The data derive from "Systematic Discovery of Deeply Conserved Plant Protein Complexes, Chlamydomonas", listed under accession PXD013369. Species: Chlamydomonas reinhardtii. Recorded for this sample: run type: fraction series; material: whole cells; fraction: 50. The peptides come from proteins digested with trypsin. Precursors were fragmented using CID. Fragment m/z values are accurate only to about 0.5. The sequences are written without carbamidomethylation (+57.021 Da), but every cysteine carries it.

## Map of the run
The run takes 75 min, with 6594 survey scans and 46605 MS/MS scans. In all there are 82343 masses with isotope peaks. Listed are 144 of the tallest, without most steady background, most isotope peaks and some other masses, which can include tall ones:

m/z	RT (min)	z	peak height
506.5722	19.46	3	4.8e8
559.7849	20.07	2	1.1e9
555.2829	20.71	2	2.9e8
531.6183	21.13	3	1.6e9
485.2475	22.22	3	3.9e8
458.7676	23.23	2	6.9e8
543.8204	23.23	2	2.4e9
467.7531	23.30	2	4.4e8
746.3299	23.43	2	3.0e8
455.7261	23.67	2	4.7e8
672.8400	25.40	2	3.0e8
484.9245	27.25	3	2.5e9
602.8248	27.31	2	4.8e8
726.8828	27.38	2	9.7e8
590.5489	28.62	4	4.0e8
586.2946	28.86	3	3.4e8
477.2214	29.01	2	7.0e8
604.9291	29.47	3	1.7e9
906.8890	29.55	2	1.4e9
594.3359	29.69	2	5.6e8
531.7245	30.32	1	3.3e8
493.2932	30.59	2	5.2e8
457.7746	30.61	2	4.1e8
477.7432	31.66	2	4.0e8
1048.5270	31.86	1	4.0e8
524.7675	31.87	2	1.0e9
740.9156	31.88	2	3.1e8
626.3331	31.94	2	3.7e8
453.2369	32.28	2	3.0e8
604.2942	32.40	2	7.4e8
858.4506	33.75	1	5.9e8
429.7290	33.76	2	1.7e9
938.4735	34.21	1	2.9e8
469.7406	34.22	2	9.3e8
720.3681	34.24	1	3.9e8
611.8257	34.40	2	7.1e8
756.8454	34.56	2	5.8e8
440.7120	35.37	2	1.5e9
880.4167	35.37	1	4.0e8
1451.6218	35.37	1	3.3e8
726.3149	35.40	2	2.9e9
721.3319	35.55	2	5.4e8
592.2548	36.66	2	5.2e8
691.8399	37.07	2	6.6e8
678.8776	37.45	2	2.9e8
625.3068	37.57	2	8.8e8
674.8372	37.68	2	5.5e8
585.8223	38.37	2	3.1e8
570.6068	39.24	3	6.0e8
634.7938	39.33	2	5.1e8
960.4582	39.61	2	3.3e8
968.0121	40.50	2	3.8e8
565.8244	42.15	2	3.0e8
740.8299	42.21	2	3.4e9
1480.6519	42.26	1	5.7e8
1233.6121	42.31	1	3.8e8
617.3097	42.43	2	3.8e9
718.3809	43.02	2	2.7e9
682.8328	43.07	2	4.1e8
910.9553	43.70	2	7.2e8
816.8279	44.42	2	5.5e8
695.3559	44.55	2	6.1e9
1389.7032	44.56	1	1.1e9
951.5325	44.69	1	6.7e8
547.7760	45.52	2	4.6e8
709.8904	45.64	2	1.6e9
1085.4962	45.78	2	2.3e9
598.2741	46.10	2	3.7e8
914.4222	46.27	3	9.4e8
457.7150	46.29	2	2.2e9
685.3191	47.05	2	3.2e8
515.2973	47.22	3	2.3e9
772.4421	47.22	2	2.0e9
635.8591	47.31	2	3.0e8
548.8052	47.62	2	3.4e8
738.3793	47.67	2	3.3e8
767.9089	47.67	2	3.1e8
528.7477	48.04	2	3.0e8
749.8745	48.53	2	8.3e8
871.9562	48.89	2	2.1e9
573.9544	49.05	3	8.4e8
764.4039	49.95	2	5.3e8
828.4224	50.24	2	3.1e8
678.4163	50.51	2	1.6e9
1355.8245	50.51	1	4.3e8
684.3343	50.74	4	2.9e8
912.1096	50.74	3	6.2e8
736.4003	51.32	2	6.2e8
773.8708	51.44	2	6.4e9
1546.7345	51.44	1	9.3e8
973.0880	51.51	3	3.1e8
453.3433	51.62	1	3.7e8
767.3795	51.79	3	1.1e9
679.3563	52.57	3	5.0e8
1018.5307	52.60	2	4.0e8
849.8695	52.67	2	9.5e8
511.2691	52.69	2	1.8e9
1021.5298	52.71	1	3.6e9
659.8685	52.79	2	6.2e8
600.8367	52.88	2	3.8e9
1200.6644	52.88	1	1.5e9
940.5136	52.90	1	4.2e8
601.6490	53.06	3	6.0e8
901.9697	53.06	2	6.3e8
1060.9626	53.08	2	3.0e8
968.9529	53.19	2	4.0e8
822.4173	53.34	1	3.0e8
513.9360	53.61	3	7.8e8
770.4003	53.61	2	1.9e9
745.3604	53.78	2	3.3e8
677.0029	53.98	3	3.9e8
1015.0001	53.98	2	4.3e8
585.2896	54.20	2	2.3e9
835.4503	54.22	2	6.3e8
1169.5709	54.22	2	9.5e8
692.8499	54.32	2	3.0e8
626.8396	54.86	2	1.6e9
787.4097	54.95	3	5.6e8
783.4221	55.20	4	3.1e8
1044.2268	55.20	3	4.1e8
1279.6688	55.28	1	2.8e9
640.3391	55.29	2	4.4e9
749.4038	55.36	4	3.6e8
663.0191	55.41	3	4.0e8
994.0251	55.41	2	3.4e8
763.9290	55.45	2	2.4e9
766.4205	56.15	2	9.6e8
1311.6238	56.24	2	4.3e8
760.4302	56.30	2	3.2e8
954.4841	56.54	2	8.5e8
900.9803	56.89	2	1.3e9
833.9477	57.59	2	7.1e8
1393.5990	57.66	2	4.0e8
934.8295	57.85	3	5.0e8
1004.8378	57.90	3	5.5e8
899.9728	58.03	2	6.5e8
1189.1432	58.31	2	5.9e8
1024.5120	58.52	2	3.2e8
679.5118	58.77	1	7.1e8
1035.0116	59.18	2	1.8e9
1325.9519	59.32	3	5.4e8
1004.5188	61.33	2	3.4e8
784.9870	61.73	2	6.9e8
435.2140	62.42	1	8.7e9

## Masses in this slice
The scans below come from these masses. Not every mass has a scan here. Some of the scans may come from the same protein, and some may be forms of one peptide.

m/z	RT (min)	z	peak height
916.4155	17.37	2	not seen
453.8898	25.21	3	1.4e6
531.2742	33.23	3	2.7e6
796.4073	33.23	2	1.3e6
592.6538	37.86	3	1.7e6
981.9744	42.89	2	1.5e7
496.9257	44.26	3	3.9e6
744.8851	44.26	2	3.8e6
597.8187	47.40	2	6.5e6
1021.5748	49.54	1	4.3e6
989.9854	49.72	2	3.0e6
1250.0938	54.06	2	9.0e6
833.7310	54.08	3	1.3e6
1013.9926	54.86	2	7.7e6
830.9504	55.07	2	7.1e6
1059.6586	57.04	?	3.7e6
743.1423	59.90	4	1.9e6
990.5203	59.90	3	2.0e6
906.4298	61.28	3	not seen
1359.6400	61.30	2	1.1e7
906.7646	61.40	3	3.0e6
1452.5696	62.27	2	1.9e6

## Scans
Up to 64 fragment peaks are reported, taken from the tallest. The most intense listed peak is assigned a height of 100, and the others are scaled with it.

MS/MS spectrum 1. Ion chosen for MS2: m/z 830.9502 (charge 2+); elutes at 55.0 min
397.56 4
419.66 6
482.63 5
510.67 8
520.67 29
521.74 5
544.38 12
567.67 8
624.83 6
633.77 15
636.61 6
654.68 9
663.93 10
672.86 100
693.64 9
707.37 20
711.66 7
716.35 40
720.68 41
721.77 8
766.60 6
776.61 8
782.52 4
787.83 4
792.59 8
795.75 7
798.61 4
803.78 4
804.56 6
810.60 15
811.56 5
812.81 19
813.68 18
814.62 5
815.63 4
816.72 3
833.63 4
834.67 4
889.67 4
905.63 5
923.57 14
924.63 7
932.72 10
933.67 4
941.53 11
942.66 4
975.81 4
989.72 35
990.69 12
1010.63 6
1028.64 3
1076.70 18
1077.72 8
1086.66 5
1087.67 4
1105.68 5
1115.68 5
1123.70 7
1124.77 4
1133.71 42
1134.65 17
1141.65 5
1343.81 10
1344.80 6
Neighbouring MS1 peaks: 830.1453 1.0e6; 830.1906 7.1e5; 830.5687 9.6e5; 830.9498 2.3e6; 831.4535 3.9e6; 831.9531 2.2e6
Assignment: ETSPLGSGVLSITMLR [0.99]
From: Peptidase M20 dimerisation domain-containing protein (CHLRE_17g728100v5, A0A2K3CQS1)
Fragment ions: 672.86 -> y13++ | 1133.71 -> y11 | 720.68 -> y6 | 716.35 -> y14++ | 989.72 -> y9 | 520.67 -> y4 | 1076.70 -> y10 | 1134.65 -> y11 13C | 810.60 -> b9-H2O | 633.77 -> y5 | 923.57 -> b10-H2O | 990.69 -> y9 13C | 941.53 -> b10 | 932.72 -> y8 | 1343.81 -> y13 | 721.77 -> y6 13C | 1077.72 -> y10 13C | 924.63 -> b10-H2O 13C | 1123.70 -> b12-H2O | 766.60 -> y15++ | 1344.80 -> y13 13C | 1010.63 -> b11-H2O | 1115.68 -> y11-H2O | 1141.65 -> b12 | 521.74 -> y4 13C | 811.56 -> b9-H2O 13C | 933.67 -> y8 13C | 833.63 -> y7 | 1124.77 -> b12-H2O 13C | 942.66 -> b10 13C | 1028.64 -> b11

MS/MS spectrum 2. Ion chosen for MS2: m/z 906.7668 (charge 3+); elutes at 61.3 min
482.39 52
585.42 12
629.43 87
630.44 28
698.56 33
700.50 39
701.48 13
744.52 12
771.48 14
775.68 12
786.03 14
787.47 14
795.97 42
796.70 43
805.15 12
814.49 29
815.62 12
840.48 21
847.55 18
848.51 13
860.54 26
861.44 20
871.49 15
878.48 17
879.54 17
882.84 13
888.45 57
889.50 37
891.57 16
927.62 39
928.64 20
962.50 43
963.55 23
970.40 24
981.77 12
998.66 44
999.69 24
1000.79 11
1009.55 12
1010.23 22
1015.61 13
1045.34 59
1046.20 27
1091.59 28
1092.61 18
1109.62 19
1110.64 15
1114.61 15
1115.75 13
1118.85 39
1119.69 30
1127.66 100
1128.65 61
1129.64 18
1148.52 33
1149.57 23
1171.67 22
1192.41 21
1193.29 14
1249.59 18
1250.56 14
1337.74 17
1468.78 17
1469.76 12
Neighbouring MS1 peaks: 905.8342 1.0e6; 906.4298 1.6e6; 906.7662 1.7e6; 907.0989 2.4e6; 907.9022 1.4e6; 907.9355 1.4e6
Assignment: LFGPEAAQIAEPLMTGEDFAFFCR via the M+1 peak [0.99]
From: Peptidase M20 dimerisation domain-containing protein (CHLRE_17g728100v5, A0A2K3CQS1)
Fragment ions: 1127.66 -> b11 | 629.43 -> y4 | 1128.65 -> b11 13C | 1045.34 -> b20++ | 482.39 -> y3 | 998.66 -> b10 | 962.50 -> y7 | 795.97 -> y13++ | 927.62 -> b9 | 700.50 -> y5 | 1118.85 -> b21++ | 1148.52 -> y9 | 814.49 -> b8 | 630.44 -> y4 13C | 1091.59 -> y8 | 860.54 -> y14++ | 999.69 -> b10 13C | 1149.57 -> y9 13C | 963.55 -> y7 13C | 1192.41 -> b22++ | 928.64 -> b9 13C | 1109.62 -> b21-H2O++ or b11-H2O | 847.55 -> y6 | 1092.61 -> y8 13C | 1249.59 -> y10 | 878.48 -> b17++ | 1337.74 -> b13 | 1468.78 -> b14 | 1250.56 -> y10 13C | 701.48 -> y5 13C | 848.51 -> y6 13C | 1009.55 -> b19++ | 805.15 -> b16-H2O++ | 1469.76 -> b14 13C | 815.62 -> b8 13C

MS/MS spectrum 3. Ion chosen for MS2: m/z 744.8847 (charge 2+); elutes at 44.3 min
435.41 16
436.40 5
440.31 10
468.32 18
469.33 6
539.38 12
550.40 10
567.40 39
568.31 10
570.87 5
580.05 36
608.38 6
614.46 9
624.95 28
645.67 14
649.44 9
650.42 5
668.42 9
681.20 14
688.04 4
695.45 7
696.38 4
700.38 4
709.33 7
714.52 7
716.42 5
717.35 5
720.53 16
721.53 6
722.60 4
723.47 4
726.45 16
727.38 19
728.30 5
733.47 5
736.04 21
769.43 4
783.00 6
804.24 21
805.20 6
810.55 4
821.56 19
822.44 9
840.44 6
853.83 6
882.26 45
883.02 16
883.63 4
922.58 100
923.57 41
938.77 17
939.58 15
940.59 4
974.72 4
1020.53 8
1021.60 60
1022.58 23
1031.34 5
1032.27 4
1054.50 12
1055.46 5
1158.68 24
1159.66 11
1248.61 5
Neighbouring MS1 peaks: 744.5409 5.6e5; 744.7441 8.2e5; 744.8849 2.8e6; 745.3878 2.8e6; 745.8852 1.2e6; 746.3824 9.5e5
Assignment: GAAMHVTTAVDFLR [0.99]
From: Peptidase M20 dimerisation domain-containing protein (CHLRE_17g728100v5, A0A2K3CQS1)
Fragment ions: 922.58 -> y8 | 1021.60 -> y9 | 923.57 -> y8 13C | 567.40 -> b6 | 580.05 -> y10++ | 1158.68 -> y10 | 1022.58 -> y9 13C | 736.04 -> parent-H2O++ | 821.56 -> y7 | 468.32 -> b5 | 720.53 -> y6 | 435.41 -> y3 | 939.58 -> b10 | 681.20 -> y12++ | 645.67 -> y11++ | 539.38 -> a6 | 1054.50 -> b11 | 1159.66 -> y10 13C | 568.31 -> b6 13C | 550.40 -> y4 | 440.31 -> a5 | 649.44 -> y5 | 668.42 -> b7 | 822.44 -> y7 13C | 469.33 -> b5 13C | 721.53 -> y6 13C | 840.44 -> b9 | 1055.46 -> b11 13C | 436.40 -> y3 13C | 769.43 -> b8 | 940.59 -> b10 13C

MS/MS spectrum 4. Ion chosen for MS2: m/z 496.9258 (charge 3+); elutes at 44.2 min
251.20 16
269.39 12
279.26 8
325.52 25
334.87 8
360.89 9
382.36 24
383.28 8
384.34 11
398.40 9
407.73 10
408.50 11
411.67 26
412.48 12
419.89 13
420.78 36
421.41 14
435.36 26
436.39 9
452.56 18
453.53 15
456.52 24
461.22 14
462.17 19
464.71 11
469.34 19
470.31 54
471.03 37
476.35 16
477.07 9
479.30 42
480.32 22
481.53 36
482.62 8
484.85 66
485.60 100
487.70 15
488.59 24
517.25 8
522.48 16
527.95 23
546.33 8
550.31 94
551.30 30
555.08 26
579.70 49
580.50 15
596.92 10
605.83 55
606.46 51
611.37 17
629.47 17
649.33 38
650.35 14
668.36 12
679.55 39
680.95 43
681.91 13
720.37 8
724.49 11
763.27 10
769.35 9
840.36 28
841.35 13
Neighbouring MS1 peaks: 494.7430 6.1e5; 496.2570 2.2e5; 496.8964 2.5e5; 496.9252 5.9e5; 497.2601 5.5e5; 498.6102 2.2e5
The same neutral mass as scan 3, in a different charge state and at about the same time. Recurring here: that scan's b8, b9, y3, y4, y5, y6, y10++ and y12++.
Assignment: GAAMHVTTAVDFLR [0.99]
From: Peptidase M20 dimerisation domain-containing protein (CHLRE_17g728100v5, A0A2K3CQS1)
Fragment ions: 550.31 -> y4 | 470.31 -> b10++ | 579.70 -> y10++ | 680.95 -> y12++ | 649.33 -> y5 | 420.78 -> b9++ | 551.30 -> y4 13C | 840.36 -> b9 | 435.36 -> y3 | 527.95 -> b11++ | 650.35 -> y5 13C | 841.35 -> b9 13C | 668.36 -> b7 | 436.39 -> y3 13C | 769.35 -> b8 | 334.87 -> b7++ | 720.37 -> y6

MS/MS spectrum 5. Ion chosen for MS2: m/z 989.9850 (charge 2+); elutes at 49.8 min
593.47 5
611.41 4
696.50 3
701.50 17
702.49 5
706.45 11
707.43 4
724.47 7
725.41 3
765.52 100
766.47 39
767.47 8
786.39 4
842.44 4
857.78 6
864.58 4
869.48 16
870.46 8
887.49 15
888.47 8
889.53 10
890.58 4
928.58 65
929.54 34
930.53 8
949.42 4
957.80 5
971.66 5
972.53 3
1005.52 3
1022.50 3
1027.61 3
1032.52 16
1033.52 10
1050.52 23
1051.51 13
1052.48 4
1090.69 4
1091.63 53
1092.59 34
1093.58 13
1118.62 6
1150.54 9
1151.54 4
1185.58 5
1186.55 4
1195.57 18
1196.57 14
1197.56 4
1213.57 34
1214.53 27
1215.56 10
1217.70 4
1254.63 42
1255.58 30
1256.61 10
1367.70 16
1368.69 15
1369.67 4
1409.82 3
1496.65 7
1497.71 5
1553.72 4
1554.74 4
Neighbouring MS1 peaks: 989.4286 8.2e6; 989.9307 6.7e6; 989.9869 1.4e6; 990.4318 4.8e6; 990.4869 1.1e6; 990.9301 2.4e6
Assignment: GAAAVISCVGGFGSAEEQLR [0.90]
From: NAD-dependent epimerase/dehydratase domain-containing protein (CHLRE_03g199150v5, A0A2K3DZJ9)
Fragment ions: 889.53 -> y8 | 1150.54 -> y11 | 1496.65 -> y14 | 1497.71 -> y14 13C | 1151.54 -> y11 13C | 1090.69 -> b12 | 1409.82 -> y13

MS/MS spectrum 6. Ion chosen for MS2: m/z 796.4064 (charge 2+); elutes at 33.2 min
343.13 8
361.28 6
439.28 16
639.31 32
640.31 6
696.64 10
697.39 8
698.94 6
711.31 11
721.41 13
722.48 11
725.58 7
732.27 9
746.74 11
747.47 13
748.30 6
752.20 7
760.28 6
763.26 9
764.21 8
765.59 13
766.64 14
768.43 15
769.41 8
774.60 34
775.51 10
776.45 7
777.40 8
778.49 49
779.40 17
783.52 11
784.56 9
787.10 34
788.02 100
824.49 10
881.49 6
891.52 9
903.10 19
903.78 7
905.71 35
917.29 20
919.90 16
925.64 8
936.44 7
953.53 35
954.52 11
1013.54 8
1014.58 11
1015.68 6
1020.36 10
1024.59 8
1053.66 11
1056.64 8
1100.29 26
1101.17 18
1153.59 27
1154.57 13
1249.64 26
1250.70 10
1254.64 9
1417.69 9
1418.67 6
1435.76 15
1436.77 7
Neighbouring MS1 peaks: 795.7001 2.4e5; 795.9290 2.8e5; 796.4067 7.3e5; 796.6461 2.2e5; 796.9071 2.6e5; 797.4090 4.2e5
Assignment: RGEGPTLIEAETYR [0.99]
From: Pyruvate dehydrogenase E1 component subunit alpha (CHLRE_02g099850v5, A0A2K3E272)
Fragment ions: 953.53 -> b9 | 787.10 -> parent-H2O++ | 639.31 -> y5 | 1153.59 -> b11 | 1249.64 -> y11 | 439.28 -> y3 | 1435.76 -> y13 | 768.43 -> y6 | 1154.57 -> b11 13C | 954.52 -> b9 13C | 711.31 -> b7 | 1250.70 -> y11 13C | 824.49 -> b8 | 1417.69 -> b13 | 1254.64 -> b12 | 343.13 -> b3 | 769.41 -> y6 13C | 1024.59 -> b10 | 936.44 -> b9-NH3 | 1436.77 -> y13 13C | 640.31 -> y5 13C | 881.49 -> y7

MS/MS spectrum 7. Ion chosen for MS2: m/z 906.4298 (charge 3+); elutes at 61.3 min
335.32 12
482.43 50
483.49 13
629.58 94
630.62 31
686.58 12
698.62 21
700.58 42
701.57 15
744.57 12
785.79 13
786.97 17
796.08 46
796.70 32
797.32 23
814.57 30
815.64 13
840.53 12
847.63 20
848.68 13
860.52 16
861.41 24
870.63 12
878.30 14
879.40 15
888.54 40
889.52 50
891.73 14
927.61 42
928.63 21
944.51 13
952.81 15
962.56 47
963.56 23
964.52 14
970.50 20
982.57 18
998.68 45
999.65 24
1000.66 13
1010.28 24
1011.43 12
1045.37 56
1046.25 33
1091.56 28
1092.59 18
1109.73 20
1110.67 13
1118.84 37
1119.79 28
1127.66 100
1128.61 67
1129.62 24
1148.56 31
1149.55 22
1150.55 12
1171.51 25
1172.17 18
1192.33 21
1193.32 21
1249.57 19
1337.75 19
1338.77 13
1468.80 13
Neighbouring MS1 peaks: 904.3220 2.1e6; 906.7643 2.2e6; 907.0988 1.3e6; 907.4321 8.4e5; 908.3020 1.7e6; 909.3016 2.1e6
Assignment: LFGPEAAQIAEPLMTGEDFAFFCR [0.99]
From: Peptidase M20 dimerisation domain-containing protein (CHLRE_17g728100v5, A0A2K3CQS1)
Fragment ions: 1127.66 -> b11 | 629.58 -> y4 | 1128.61 -> b11 13C | 1045.37 -> b20++ | 482.43 -> y3 | 962.56 -> y7 | 796.08 -> y13++ | 998.68 -> b10 | 700.58 -> y5 | 927.61 -> b9 | 1118.84 -> b21++ | 1148.56 -> y9 | 630.62 -> y4 13C | 814.57 -> b8 | 1091.56 -> y8 | 999.65 -> b10 13C | 963.56 -> y7 13C | 1149.55 -> y9 13C | 928.63 -> b9 13C | 1109.73 -> b11-H2O or b21-H2O++ | 847.63 -> y6 | 1337.75 -> b13 | 1249.57 -> y10 | 1092.59 -> y8 13C | 786.97 -> y13-H2O++ | 860.52 -> y14++ | 701.57 -> y5 13C | 952.81 -> y16++ | 785.79 -> b15++ | 944.51 -> y7-H2O | 1468.80 -> b14 | 1338.77 -> b13 13C | 483.49 -> y3 13C | 815.64 -> b8 13C | 848.68 -> y6 13C | 335.32 -> y2 | 686.58 -> b7

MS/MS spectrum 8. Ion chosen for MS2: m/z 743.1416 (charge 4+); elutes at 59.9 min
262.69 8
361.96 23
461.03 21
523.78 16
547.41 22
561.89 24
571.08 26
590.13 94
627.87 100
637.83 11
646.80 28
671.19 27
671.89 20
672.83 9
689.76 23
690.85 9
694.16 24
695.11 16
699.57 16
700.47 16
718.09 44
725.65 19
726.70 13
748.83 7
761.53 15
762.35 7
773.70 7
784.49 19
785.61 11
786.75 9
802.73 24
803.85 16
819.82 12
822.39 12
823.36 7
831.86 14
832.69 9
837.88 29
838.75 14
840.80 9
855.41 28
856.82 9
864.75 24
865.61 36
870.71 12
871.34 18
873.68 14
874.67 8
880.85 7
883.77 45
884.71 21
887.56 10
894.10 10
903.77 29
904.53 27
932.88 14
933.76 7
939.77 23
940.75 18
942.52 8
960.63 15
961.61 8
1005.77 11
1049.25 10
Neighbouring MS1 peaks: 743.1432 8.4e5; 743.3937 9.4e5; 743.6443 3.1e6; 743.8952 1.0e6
Assignment: GGHAAMPHLNVDPVVAAAGLMSALQTVVSR [0.99]
From: Peptidase M20 dimerisation domain-containing protein (CHLRE_17g728100v5, A0A2K3CQS1)
Fragment ions: 883.77 -> b19++ | 960.63 -> y9 | 873.68 -> y8 | 1005.77 -> b21++ | 1049.25 -> b22++ | 961.61 -> y9 13C | 942.52 -> y9-H2O | 874.67 -> y8 13C | 748.83 -> b15++

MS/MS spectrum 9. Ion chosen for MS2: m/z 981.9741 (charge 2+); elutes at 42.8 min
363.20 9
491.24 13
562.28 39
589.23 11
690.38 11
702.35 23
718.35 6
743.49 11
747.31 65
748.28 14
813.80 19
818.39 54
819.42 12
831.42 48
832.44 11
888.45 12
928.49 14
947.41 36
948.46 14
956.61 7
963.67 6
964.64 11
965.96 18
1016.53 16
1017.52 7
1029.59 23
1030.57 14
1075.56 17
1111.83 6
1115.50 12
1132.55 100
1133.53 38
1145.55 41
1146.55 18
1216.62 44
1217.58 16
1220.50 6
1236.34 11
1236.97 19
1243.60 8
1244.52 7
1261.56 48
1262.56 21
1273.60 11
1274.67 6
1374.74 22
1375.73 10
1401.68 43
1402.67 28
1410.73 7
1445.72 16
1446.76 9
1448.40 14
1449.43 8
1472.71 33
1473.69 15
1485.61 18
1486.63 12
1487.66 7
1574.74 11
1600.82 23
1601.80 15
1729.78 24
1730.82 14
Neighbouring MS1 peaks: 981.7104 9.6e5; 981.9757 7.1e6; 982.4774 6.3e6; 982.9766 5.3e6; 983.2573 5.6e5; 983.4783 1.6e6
Assignment: AFAVEALEGQEAGQAQESK [0.99]
From: Peptidase M20 dimerisation domain-containing protein (CHLRE_17g728100v5, A0A2K3CQS1)
Fragment ions: 1132.55 -> y11 | 747.31 -> y7 | 818.39 -> y8 | 831.42 -> b8 | 1261.56 -> y12 | 1216.62 -> b12 | 1401.68 -> b14 | 1145.55 -> b11 | 562.28 -> y5 | 1133.53 -> y11 13C | 947.41 -> y9 | 1472.71 -> b15 | 1402.67 -> b14 13C | 1729.78 -> b17 | 1600.82 -> b16 | 702.35 -> b7 | 1374.74 -> y13 | 1262.56 -> y12 13C | 1146.55 -> b11 13C | 1075.56 -> y10 | 1217.58 -> b12 13C | 1016.53 -> b10 | 1445.72 -> y14 | 1473.69 -> b15 13C | 1601.80 -> b16 13C | 748.28 -> y7 13C | 1730.82 -> b17 13C | 948.46 -> y9 13C | 491.24 -> y4 | 888.45 -> b9 | 819.42 -> y8 13C | 1115.50 -> y11-NH3 | 1273.60 -> b13 | 832.44 -> b8 13C | 1574.74 -> y15 | 690.38 -> y6 | 589.23 -> b6 | 1375.73 -> y13 13C | 1446.76 -> y14 13C | 363.20 -> y3 | 1243.60 -> y12-H2O | 1017.52 -> b10 13C | 1274.67 -> b13 13C

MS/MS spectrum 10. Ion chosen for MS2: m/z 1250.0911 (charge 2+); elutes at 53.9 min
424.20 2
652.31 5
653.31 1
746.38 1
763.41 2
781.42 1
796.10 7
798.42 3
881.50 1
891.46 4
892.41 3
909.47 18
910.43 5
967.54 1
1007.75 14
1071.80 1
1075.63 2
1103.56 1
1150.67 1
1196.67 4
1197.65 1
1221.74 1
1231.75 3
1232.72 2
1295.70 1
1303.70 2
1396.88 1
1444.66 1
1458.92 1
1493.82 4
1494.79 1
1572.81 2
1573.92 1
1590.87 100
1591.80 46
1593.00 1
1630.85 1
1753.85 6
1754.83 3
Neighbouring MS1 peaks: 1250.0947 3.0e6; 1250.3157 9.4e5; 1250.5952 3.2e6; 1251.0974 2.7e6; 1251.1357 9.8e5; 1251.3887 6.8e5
Assignment: LDEQPYYPPTVNDESMAAFALK [0.90]
From: Peptidase M20 dimerisation domain-containing protein (CHLRE_17g728100v5, A0A2K3CQS1)
Fragment ions: 1590.87 -> y15 | 1591.80 -> y15 13C | 909.47 -> b7 | 1007.75 -> y18++ | 796.10 -> y15++ | 1753.85 -> y16 | 910.43 -> b7 13C | 1196.67 -> y11 | 891.46 -> b7-H2O | 1493.82 -> y14 | 1754.83 -> y16 13C | 1572.81 -> y15-H2O | 1303.70 -> b11 | 1494.79 -> y14 13C | 967.54 -> y9 | 1197.65 -> y11 13C | 1103.56 -> b9 | 746.38 -> b6

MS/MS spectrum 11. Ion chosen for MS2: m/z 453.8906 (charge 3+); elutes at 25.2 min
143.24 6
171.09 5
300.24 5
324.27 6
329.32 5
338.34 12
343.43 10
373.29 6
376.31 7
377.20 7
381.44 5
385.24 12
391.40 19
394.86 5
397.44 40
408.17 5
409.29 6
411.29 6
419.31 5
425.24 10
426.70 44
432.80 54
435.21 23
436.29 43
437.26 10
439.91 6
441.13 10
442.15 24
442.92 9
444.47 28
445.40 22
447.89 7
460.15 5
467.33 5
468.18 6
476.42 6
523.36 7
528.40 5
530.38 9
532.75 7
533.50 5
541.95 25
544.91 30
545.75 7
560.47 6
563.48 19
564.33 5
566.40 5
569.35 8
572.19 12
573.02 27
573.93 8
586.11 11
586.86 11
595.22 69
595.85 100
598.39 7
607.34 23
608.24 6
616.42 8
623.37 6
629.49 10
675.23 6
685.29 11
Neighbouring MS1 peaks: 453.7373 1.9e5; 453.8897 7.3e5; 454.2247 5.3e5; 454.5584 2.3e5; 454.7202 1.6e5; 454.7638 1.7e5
Assignment: GLTHEHLM(ox)FMK [0.85]; else GLTHEHLMFM(ox)K [0.10]
The peaks do not settle the modification site.
From: Peptidase M20 dimerisation domain-containing protein (CHLRE_17g728100v5, A0A2K3CQS1)
Fragment ions, taking the likeliest candidate: 595.22 -> y9++ | 397.44 -> y9+++ | 544.91 -> y8++ | 541.95 -> b9++ | 607.34 -> b10++ | 435.21 -> y10+++ | 572.19 -> y4 | 338.34 -> b6++ | 685.29 -> y5 | 343.43 -> y5++ | 425.24 -> y3 | 675.23 -> b6 | 409.29 -> b4 | 394.86 -> b7++ | 171.09 -> b2

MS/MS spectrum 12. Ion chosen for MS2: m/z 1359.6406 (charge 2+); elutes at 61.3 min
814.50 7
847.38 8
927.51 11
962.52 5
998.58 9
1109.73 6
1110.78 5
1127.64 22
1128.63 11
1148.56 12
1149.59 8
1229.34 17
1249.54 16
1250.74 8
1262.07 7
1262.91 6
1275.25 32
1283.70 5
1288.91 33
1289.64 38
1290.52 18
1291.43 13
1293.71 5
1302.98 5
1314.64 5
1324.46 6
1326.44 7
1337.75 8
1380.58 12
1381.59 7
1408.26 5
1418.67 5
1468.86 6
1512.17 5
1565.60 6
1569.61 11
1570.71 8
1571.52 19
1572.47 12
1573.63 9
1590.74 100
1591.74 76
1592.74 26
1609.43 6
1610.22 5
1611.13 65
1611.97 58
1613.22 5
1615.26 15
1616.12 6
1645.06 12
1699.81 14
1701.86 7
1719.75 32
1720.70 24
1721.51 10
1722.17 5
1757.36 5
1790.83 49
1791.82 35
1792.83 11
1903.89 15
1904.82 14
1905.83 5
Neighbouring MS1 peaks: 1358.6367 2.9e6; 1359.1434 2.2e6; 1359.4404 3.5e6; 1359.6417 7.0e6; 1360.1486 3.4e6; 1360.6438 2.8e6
Assignment: LFGPEAAQIAEPLMTGEDFAFFCR via the M+1 peak [0.90]
From: Peptidase M20 dimerisation domain-containing protein (CHLRE_17g728100v5, A0A2K3CQS1)
Fragment ions: 1590.74 -> y13 | 1591.74 -> y13 13C | 1790.83 -> y15 | 1791.82 -> y15 13C | 1719.75 -> y14 | 1720.70 -> y14 13C | 1127.64 -> b11 | 1229.34 -> y22++ | 1249.54 -> y10 | 1903.89 -> y16 | 1904.82 -> y16 13C | 1380.58 -> y11 | 1148.56 -> y9 | 1128.63 -> b11 13C | 927.51 -> b9 | 998.58 -> b10 | 1337.75 -> b13 | 847.38 -> y6 | 1149.59 -> y9 13C | 1701.86 -> y14-H2O | 1381.59 -> y11 13C | 814.50 -> b8 | 1468.86 -> b14 | 1109.73 -> b11-H2O | 962.52 -> y7 | 1293.71 -> y23-H2O++ | 1110.78 -> b11-H2O 13C

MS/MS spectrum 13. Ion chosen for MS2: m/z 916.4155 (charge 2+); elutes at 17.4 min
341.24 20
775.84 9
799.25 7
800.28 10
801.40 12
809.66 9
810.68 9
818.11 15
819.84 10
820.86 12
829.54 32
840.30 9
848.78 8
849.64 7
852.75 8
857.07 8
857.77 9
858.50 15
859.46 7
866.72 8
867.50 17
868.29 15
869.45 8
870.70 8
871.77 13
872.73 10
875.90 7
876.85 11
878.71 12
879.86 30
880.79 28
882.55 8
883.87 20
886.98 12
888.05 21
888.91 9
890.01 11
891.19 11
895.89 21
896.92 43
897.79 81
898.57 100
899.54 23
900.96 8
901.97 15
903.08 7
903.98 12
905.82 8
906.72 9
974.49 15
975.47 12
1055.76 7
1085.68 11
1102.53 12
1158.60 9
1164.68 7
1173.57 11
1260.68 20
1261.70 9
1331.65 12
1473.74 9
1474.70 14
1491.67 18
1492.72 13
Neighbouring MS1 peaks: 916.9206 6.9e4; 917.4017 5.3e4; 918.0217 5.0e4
Assignment: SSPSAAASAQSSDDSAAPPK [0.99]
From: NAD-dependent epimerase/dehydratase domain-containing protein (CHLRE_03g199150v5, A0A2K3DZJ9)
Fragment ions: 829.54 -> y18++ | 1260.68 -> y13 | 341.24 -> y3 | 1491.67 -> b17 | 858.50 -> b10 | 974.49 -> y10 | 1474.70 -> b17-NH3 | 1492.72 -> b17 13C | 1102.53 -> y11 | 1331.65 -> y14 | 975.47 -> y10 13C | 1173.57 -> y12 | 800.28 -> y8 | 1261.70 -> y13 13C | 1473.74 -> y16 | 859.46 -> b10 13C

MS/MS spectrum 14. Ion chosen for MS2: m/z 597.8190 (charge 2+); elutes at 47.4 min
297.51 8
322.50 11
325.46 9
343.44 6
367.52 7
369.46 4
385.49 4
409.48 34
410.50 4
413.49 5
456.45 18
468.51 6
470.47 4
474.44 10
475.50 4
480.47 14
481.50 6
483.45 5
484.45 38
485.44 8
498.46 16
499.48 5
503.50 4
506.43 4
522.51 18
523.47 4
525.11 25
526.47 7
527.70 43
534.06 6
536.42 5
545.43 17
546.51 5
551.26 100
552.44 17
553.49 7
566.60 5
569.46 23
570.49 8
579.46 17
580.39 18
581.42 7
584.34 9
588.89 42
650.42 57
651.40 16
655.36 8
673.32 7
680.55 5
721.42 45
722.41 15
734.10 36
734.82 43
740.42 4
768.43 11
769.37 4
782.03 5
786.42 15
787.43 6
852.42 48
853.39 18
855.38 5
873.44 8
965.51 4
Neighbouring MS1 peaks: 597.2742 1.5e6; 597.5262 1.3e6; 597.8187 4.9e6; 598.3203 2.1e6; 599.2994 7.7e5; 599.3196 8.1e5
Assignment: AGTIMAGALSFR [0.99]
From: Peptidase M20 dimerisation domain-containing protein (CHLRE_17g728100v5, A0A2K3CQS1)
Fragment ions: 650.42 -> y6 | 852.42 -> y8 | 721.42 -> y7 | 588.89 -> parent-H2O++ | 409.48 -> y3 | 525.11 -> y10-H2O++ | 456.45 -> b5-H2O | 853.39 -> y8 13C | 522.51 -> y4 | 545.43 -> b6 | 651.40 -> y6 13C | 786.42 -> b9 | 722.41 -> y7 13C | 322.50 -> y2 | 768.43 -> b9-H2O | 474.44 -> b5 | 584.34 -> b7-H2O | 655.36 -> b8-H2O | 873.44 -> b10 | 673.32 -> b8 | 787.43 -> b9 13C | 343.44 -> b4 | 546.51 -> b6 13C | 475.50 -> b5 13C | 410.50 -> y3 13C | 523.47 -> y4 13C | 769.37 -> b9-H2O 13C | 965.51 -> y9

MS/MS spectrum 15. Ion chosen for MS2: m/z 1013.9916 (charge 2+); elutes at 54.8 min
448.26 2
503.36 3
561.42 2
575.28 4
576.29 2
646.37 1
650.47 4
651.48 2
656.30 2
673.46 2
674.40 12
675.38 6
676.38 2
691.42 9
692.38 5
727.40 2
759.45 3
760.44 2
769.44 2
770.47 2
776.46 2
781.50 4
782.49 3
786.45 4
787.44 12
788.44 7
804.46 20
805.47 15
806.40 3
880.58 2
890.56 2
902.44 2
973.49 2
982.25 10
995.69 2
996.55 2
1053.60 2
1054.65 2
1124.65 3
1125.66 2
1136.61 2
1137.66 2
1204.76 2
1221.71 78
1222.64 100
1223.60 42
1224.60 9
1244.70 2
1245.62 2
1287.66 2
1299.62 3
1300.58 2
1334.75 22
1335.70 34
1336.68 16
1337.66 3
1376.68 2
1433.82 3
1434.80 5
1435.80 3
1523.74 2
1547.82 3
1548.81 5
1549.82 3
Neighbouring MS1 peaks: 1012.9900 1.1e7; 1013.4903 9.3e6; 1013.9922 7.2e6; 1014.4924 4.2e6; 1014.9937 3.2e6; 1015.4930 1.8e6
Assignment: AGDAYN(deam)VIPDEVMFGGTIR via the M+1 peak [0.90]
From: Peptidase M20 dimerisation domain-containing protein (CHLRE_17g728100v5, A0A2K3CQS1)
Fragment ions: 1221.71 -> y11 | 1334.75 -> y12 | 805.47 -> b8 | 787.44 -> b8-H2O | 674.40 -> b7-H2O | 1548.81 -> y14 | 692.38 -> b7 | 781.50 -> y7 | 575.28 -> b6-H2O | 650.47 -> y6 | 806.40 -> b8 13C | 1433.82 -> y13 | 1124.65 -> y10 | 1549.82 -> y14 13C | 503.36 -> y5 | 1125.66 -> y10 13C | 1245.62 -> b12 | 651.48 -> y6 13C | 880.58 -> y8 | 1523.74 -> b14 | 1376.68 -> b13

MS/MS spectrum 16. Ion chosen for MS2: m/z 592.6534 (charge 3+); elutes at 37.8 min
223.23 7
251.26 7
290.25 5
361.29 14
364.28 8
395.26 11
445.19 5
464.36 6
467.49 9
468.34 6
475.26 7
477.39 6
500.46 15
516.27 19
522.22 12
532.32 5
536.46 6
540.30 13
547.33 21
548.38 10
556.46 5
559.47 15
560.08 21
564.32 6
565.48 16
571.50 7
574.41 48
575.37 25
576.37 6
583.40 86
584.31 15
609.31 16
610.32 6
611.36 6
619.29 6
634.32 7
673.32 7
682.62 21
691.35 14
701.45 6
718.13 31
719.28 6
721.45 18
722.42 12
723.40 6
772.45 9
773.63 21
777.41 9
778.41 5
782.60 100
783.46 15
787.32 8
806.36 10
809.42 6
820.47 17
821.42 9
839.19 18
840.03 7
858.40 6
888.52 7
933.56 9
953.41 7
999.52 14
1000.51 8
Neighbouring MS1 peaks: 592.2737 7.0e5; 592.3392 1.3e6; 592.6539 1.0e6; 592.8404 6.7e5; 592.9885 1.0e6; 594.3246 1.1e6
Assignment: VLEAHNIPYKFPYGK [0.99]
From: Peptidase M20 dimerisation domain-containing protein (CHLRE_17g728100v5, A0A2K3CQS1)
Fragment ions: 782.60 -> y13++ | 583.40 -> b10++ | 574.41 -> b10-H2O++ | 718.13 -> y12++ | 682.62 -> y11++ | 773.63 -> y13-H2O++ | 839.19 -> y14++ | 721.45 -> y6-H2O | 500.46 -> y8++ | 999.52 -> y8 | 522.22 -> y13+++ or a5 | 395.26 -> b4-H2O | 777.41 -> b7 | 787.32 -> b13++ | 1000.51 -> y8 13C | 464.36 -> y4 | 532.32 -> b5-H2O | 778.41 -> b7 13C

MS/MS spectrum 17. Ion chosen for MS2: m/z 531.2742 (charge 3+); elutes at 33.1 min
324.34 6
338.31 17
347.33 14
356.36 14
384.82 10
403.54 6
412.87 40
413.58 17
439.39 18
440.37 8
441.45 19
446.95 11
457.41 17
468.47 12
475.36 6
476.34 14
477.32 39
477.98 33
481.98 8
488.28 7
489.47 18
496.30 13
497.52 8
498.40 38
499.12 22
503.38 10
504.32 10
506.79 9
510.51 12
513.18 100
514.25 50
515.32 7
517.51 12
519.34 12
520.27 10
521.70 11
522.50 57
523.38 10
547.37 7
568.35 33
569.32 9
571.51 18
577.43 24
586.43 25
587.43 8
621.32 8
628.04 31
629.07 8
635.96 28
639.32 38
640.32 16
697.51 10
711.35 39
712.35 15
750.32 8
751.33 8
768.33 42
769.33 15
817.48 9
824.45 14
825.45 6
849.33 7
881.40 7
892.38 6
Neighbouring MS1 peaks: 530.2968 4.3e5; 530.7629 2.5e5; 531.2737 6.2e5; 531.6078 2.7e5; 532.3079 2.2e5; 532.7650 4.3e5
The same neutral mass as scan 6, at another charge and at about the same time. The peaks in common include scan 6's b7, b8, y3, y5, y6 and y7.
Assignment: RGEGPTLIEAETYR [0.99]
From: Pyruvate dehydrogenase E1 component subunit alpha (CHLRE_02g099850v5, A0A2K3E272)
Fragment ions: 513.18 -> b10++ | 768.33 -> y6 | 412.87 -> b8++ | 477.32 -> b9++ | 711.35 -> b7 | 639.32 -> y5 | 568.35 -> y4 | 628.04 -> b12++ | 577.43 -> b11++ | 441.45 -> y7++ | 439.39 -> y3 | 338.31 -> y2 | 640.32 -> y5 13C | 769.33 -> y6 13C | 712.35 -> b7 13C | 824.45 -> b8 | 356.36 -> b7++ | 384.82 -> y6++ | 569.32 -> y4 13C | 621.32 -> y5-H2O | 751.33 -> y6-NH3 | 881.40 -> y7 | 825.45 -> b8 13C

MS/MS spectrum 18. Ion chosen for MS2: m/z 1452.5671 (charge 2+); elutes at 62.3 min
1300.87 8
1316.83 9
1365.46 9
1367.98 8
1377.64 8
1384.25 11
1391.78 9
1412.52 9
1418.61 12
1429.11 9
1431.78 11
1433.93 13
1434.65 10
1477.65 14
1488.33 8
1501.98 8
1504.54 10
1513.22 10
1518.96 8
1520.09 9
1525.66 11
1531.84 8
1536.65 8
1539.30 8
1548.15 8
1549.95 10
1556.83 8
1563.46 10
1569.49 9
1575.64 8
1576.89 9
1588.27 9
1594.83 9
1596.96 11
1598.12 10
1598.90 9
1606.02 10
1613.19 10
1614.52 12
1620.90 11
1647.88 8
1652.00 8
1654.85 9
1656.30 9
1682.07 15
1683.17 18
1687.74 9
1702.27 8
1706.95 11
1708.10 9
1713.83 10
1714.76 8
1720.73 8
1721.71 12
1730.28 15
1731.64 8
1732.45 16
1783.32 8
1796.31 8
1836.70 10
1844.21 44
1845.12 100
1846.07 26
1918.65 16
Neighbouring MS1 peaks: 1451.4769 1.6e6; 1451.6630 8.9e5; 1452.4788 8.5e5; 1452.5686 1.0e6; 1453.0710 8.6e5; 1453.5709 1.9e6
Assignment: none found

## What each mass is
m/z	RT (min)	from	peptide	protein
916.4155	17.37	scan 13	SSPSAAASAQSSDDSAAPPK	NAD-dependent epimerase/dehydratase domain-containing protein (A0A2K3DZJ9)
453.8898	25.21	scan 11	GLTHEHLM(ox)FMK (site uncertain)	Peptidase M20 dimerisation domain-containing protein (A0A2K3CQS1)
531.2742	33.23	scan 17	RGEGPTLIEAETYR	Pyruvate dehydrogenase E1 component subunit alpha (A0A2K3E272)
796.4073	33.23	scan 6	RGEGPTLIEAETYR	Pyruvate dehydrogenase E1 component subunit alpha (A0A2K3E272)
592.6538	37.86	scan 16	VLEAHNIPYKFPYGK	Peptidase M20 dimerisation domain-containing protein (A0A2K3CQS1)
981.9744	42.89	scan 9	AFAVEALEGQEAGQAQESK	Peptidase M20 dimerisation domain-containing protein (A0A2K3CQS1)
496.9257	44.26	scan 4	GAAMHVTTAVDFLR	Peptidase M20 dimerisation domain-containing protein (A0A2K3CQS1)
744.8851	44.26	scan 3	GAAMHVTTAVDFLR	Peptidase M20 dimerisation domain-containing protein (A0A2K3CQS1)
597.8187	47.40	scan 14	AGTIMAGALSFR	Peptidase M20 dimerisation domain-containing protein (A0A2K3CQS1)
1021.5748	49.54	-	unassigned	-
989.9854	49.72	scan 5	GAAAVISCVGGFGSAEEQLR	NAD-dependent epimerase/dehydratase domain-containing protein (A0A2K3DZJ9)
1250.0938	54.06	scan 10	LDEQPYYPPTVNDESMAAFALK	Peptidase M20 dimerisation domain-containing protein (A0A2K3CQS1)
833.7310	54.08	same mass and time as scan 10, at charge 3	LDEQPYYPPTVNDESMAAFALK	Peptidase M20 dimerisation domain-containing protein (A0A2K3CQS1)
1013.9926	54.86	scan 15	AGDAYN(deam)VIPDEVMFGGTIR via the M+1 peak	Peptidase M20 dimerisation domain-containing protein (A0A2K3CQS1)
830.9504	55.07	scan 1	ETSPLGSGVLSITMLR	Peptidase M20 dimerisation domain-containing protein (A0A2K3CQS1)
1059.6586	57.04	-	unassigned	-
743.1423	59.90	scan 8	GGHAAMPHLNVDPVVAAAGLMSALQTVVSR	Peptidase M20 dimerisation domain-containing protein (A0A2K3CQS1)
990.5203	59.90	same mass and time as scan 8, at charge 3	GGHAAMPHLNVDPVVAAAGLMSALQTVVSR	Peptidase M20 dimerisation domain-containing protein (A0A2K3CQS1)
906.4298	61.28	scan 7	LFGPEAAQIAEPLMTGEDFAFFCR	Peptidase M20 dimerisation domain-containing protein (A0A2K3CQS1)
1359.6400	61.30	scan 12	LFGPEAAQIAEPLMTGEDFAFFCR via the M+1 peak	Peptidase M20 dimerisation domain-containing protein (A0A2K3CQS1)
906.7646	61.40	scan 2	LFGPEAAQIAEPLMTGEDFAFFCR via the M+1 peak	Peptidase M20 dimerisation domain-containing protein (A0A2K3CQS1)
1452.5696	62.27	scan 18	unassigned	-

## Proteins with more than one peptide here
- Scans 1, 2, 3, 4, 7, 8, 9, 10, 11, 12, 14, 15 and 16: 10 peptides of Peptidase M20 dimerisation domain-containing protein (CHLRE_17g728100v5, A0A2K3CQS1). These scans cover residues 71-85, 211-222, 229-304, 328-349, 354-377 and 414-446 of its 477 residues.
- Scans 5 and 13: 2 peptides of NAD-dependent epimerase/dehydratase domain-containing protein (CHLRE_03g199150v5, A0A2K3DZJ9). These scans cover residues 35-54 and 118-137 of its 293 residues.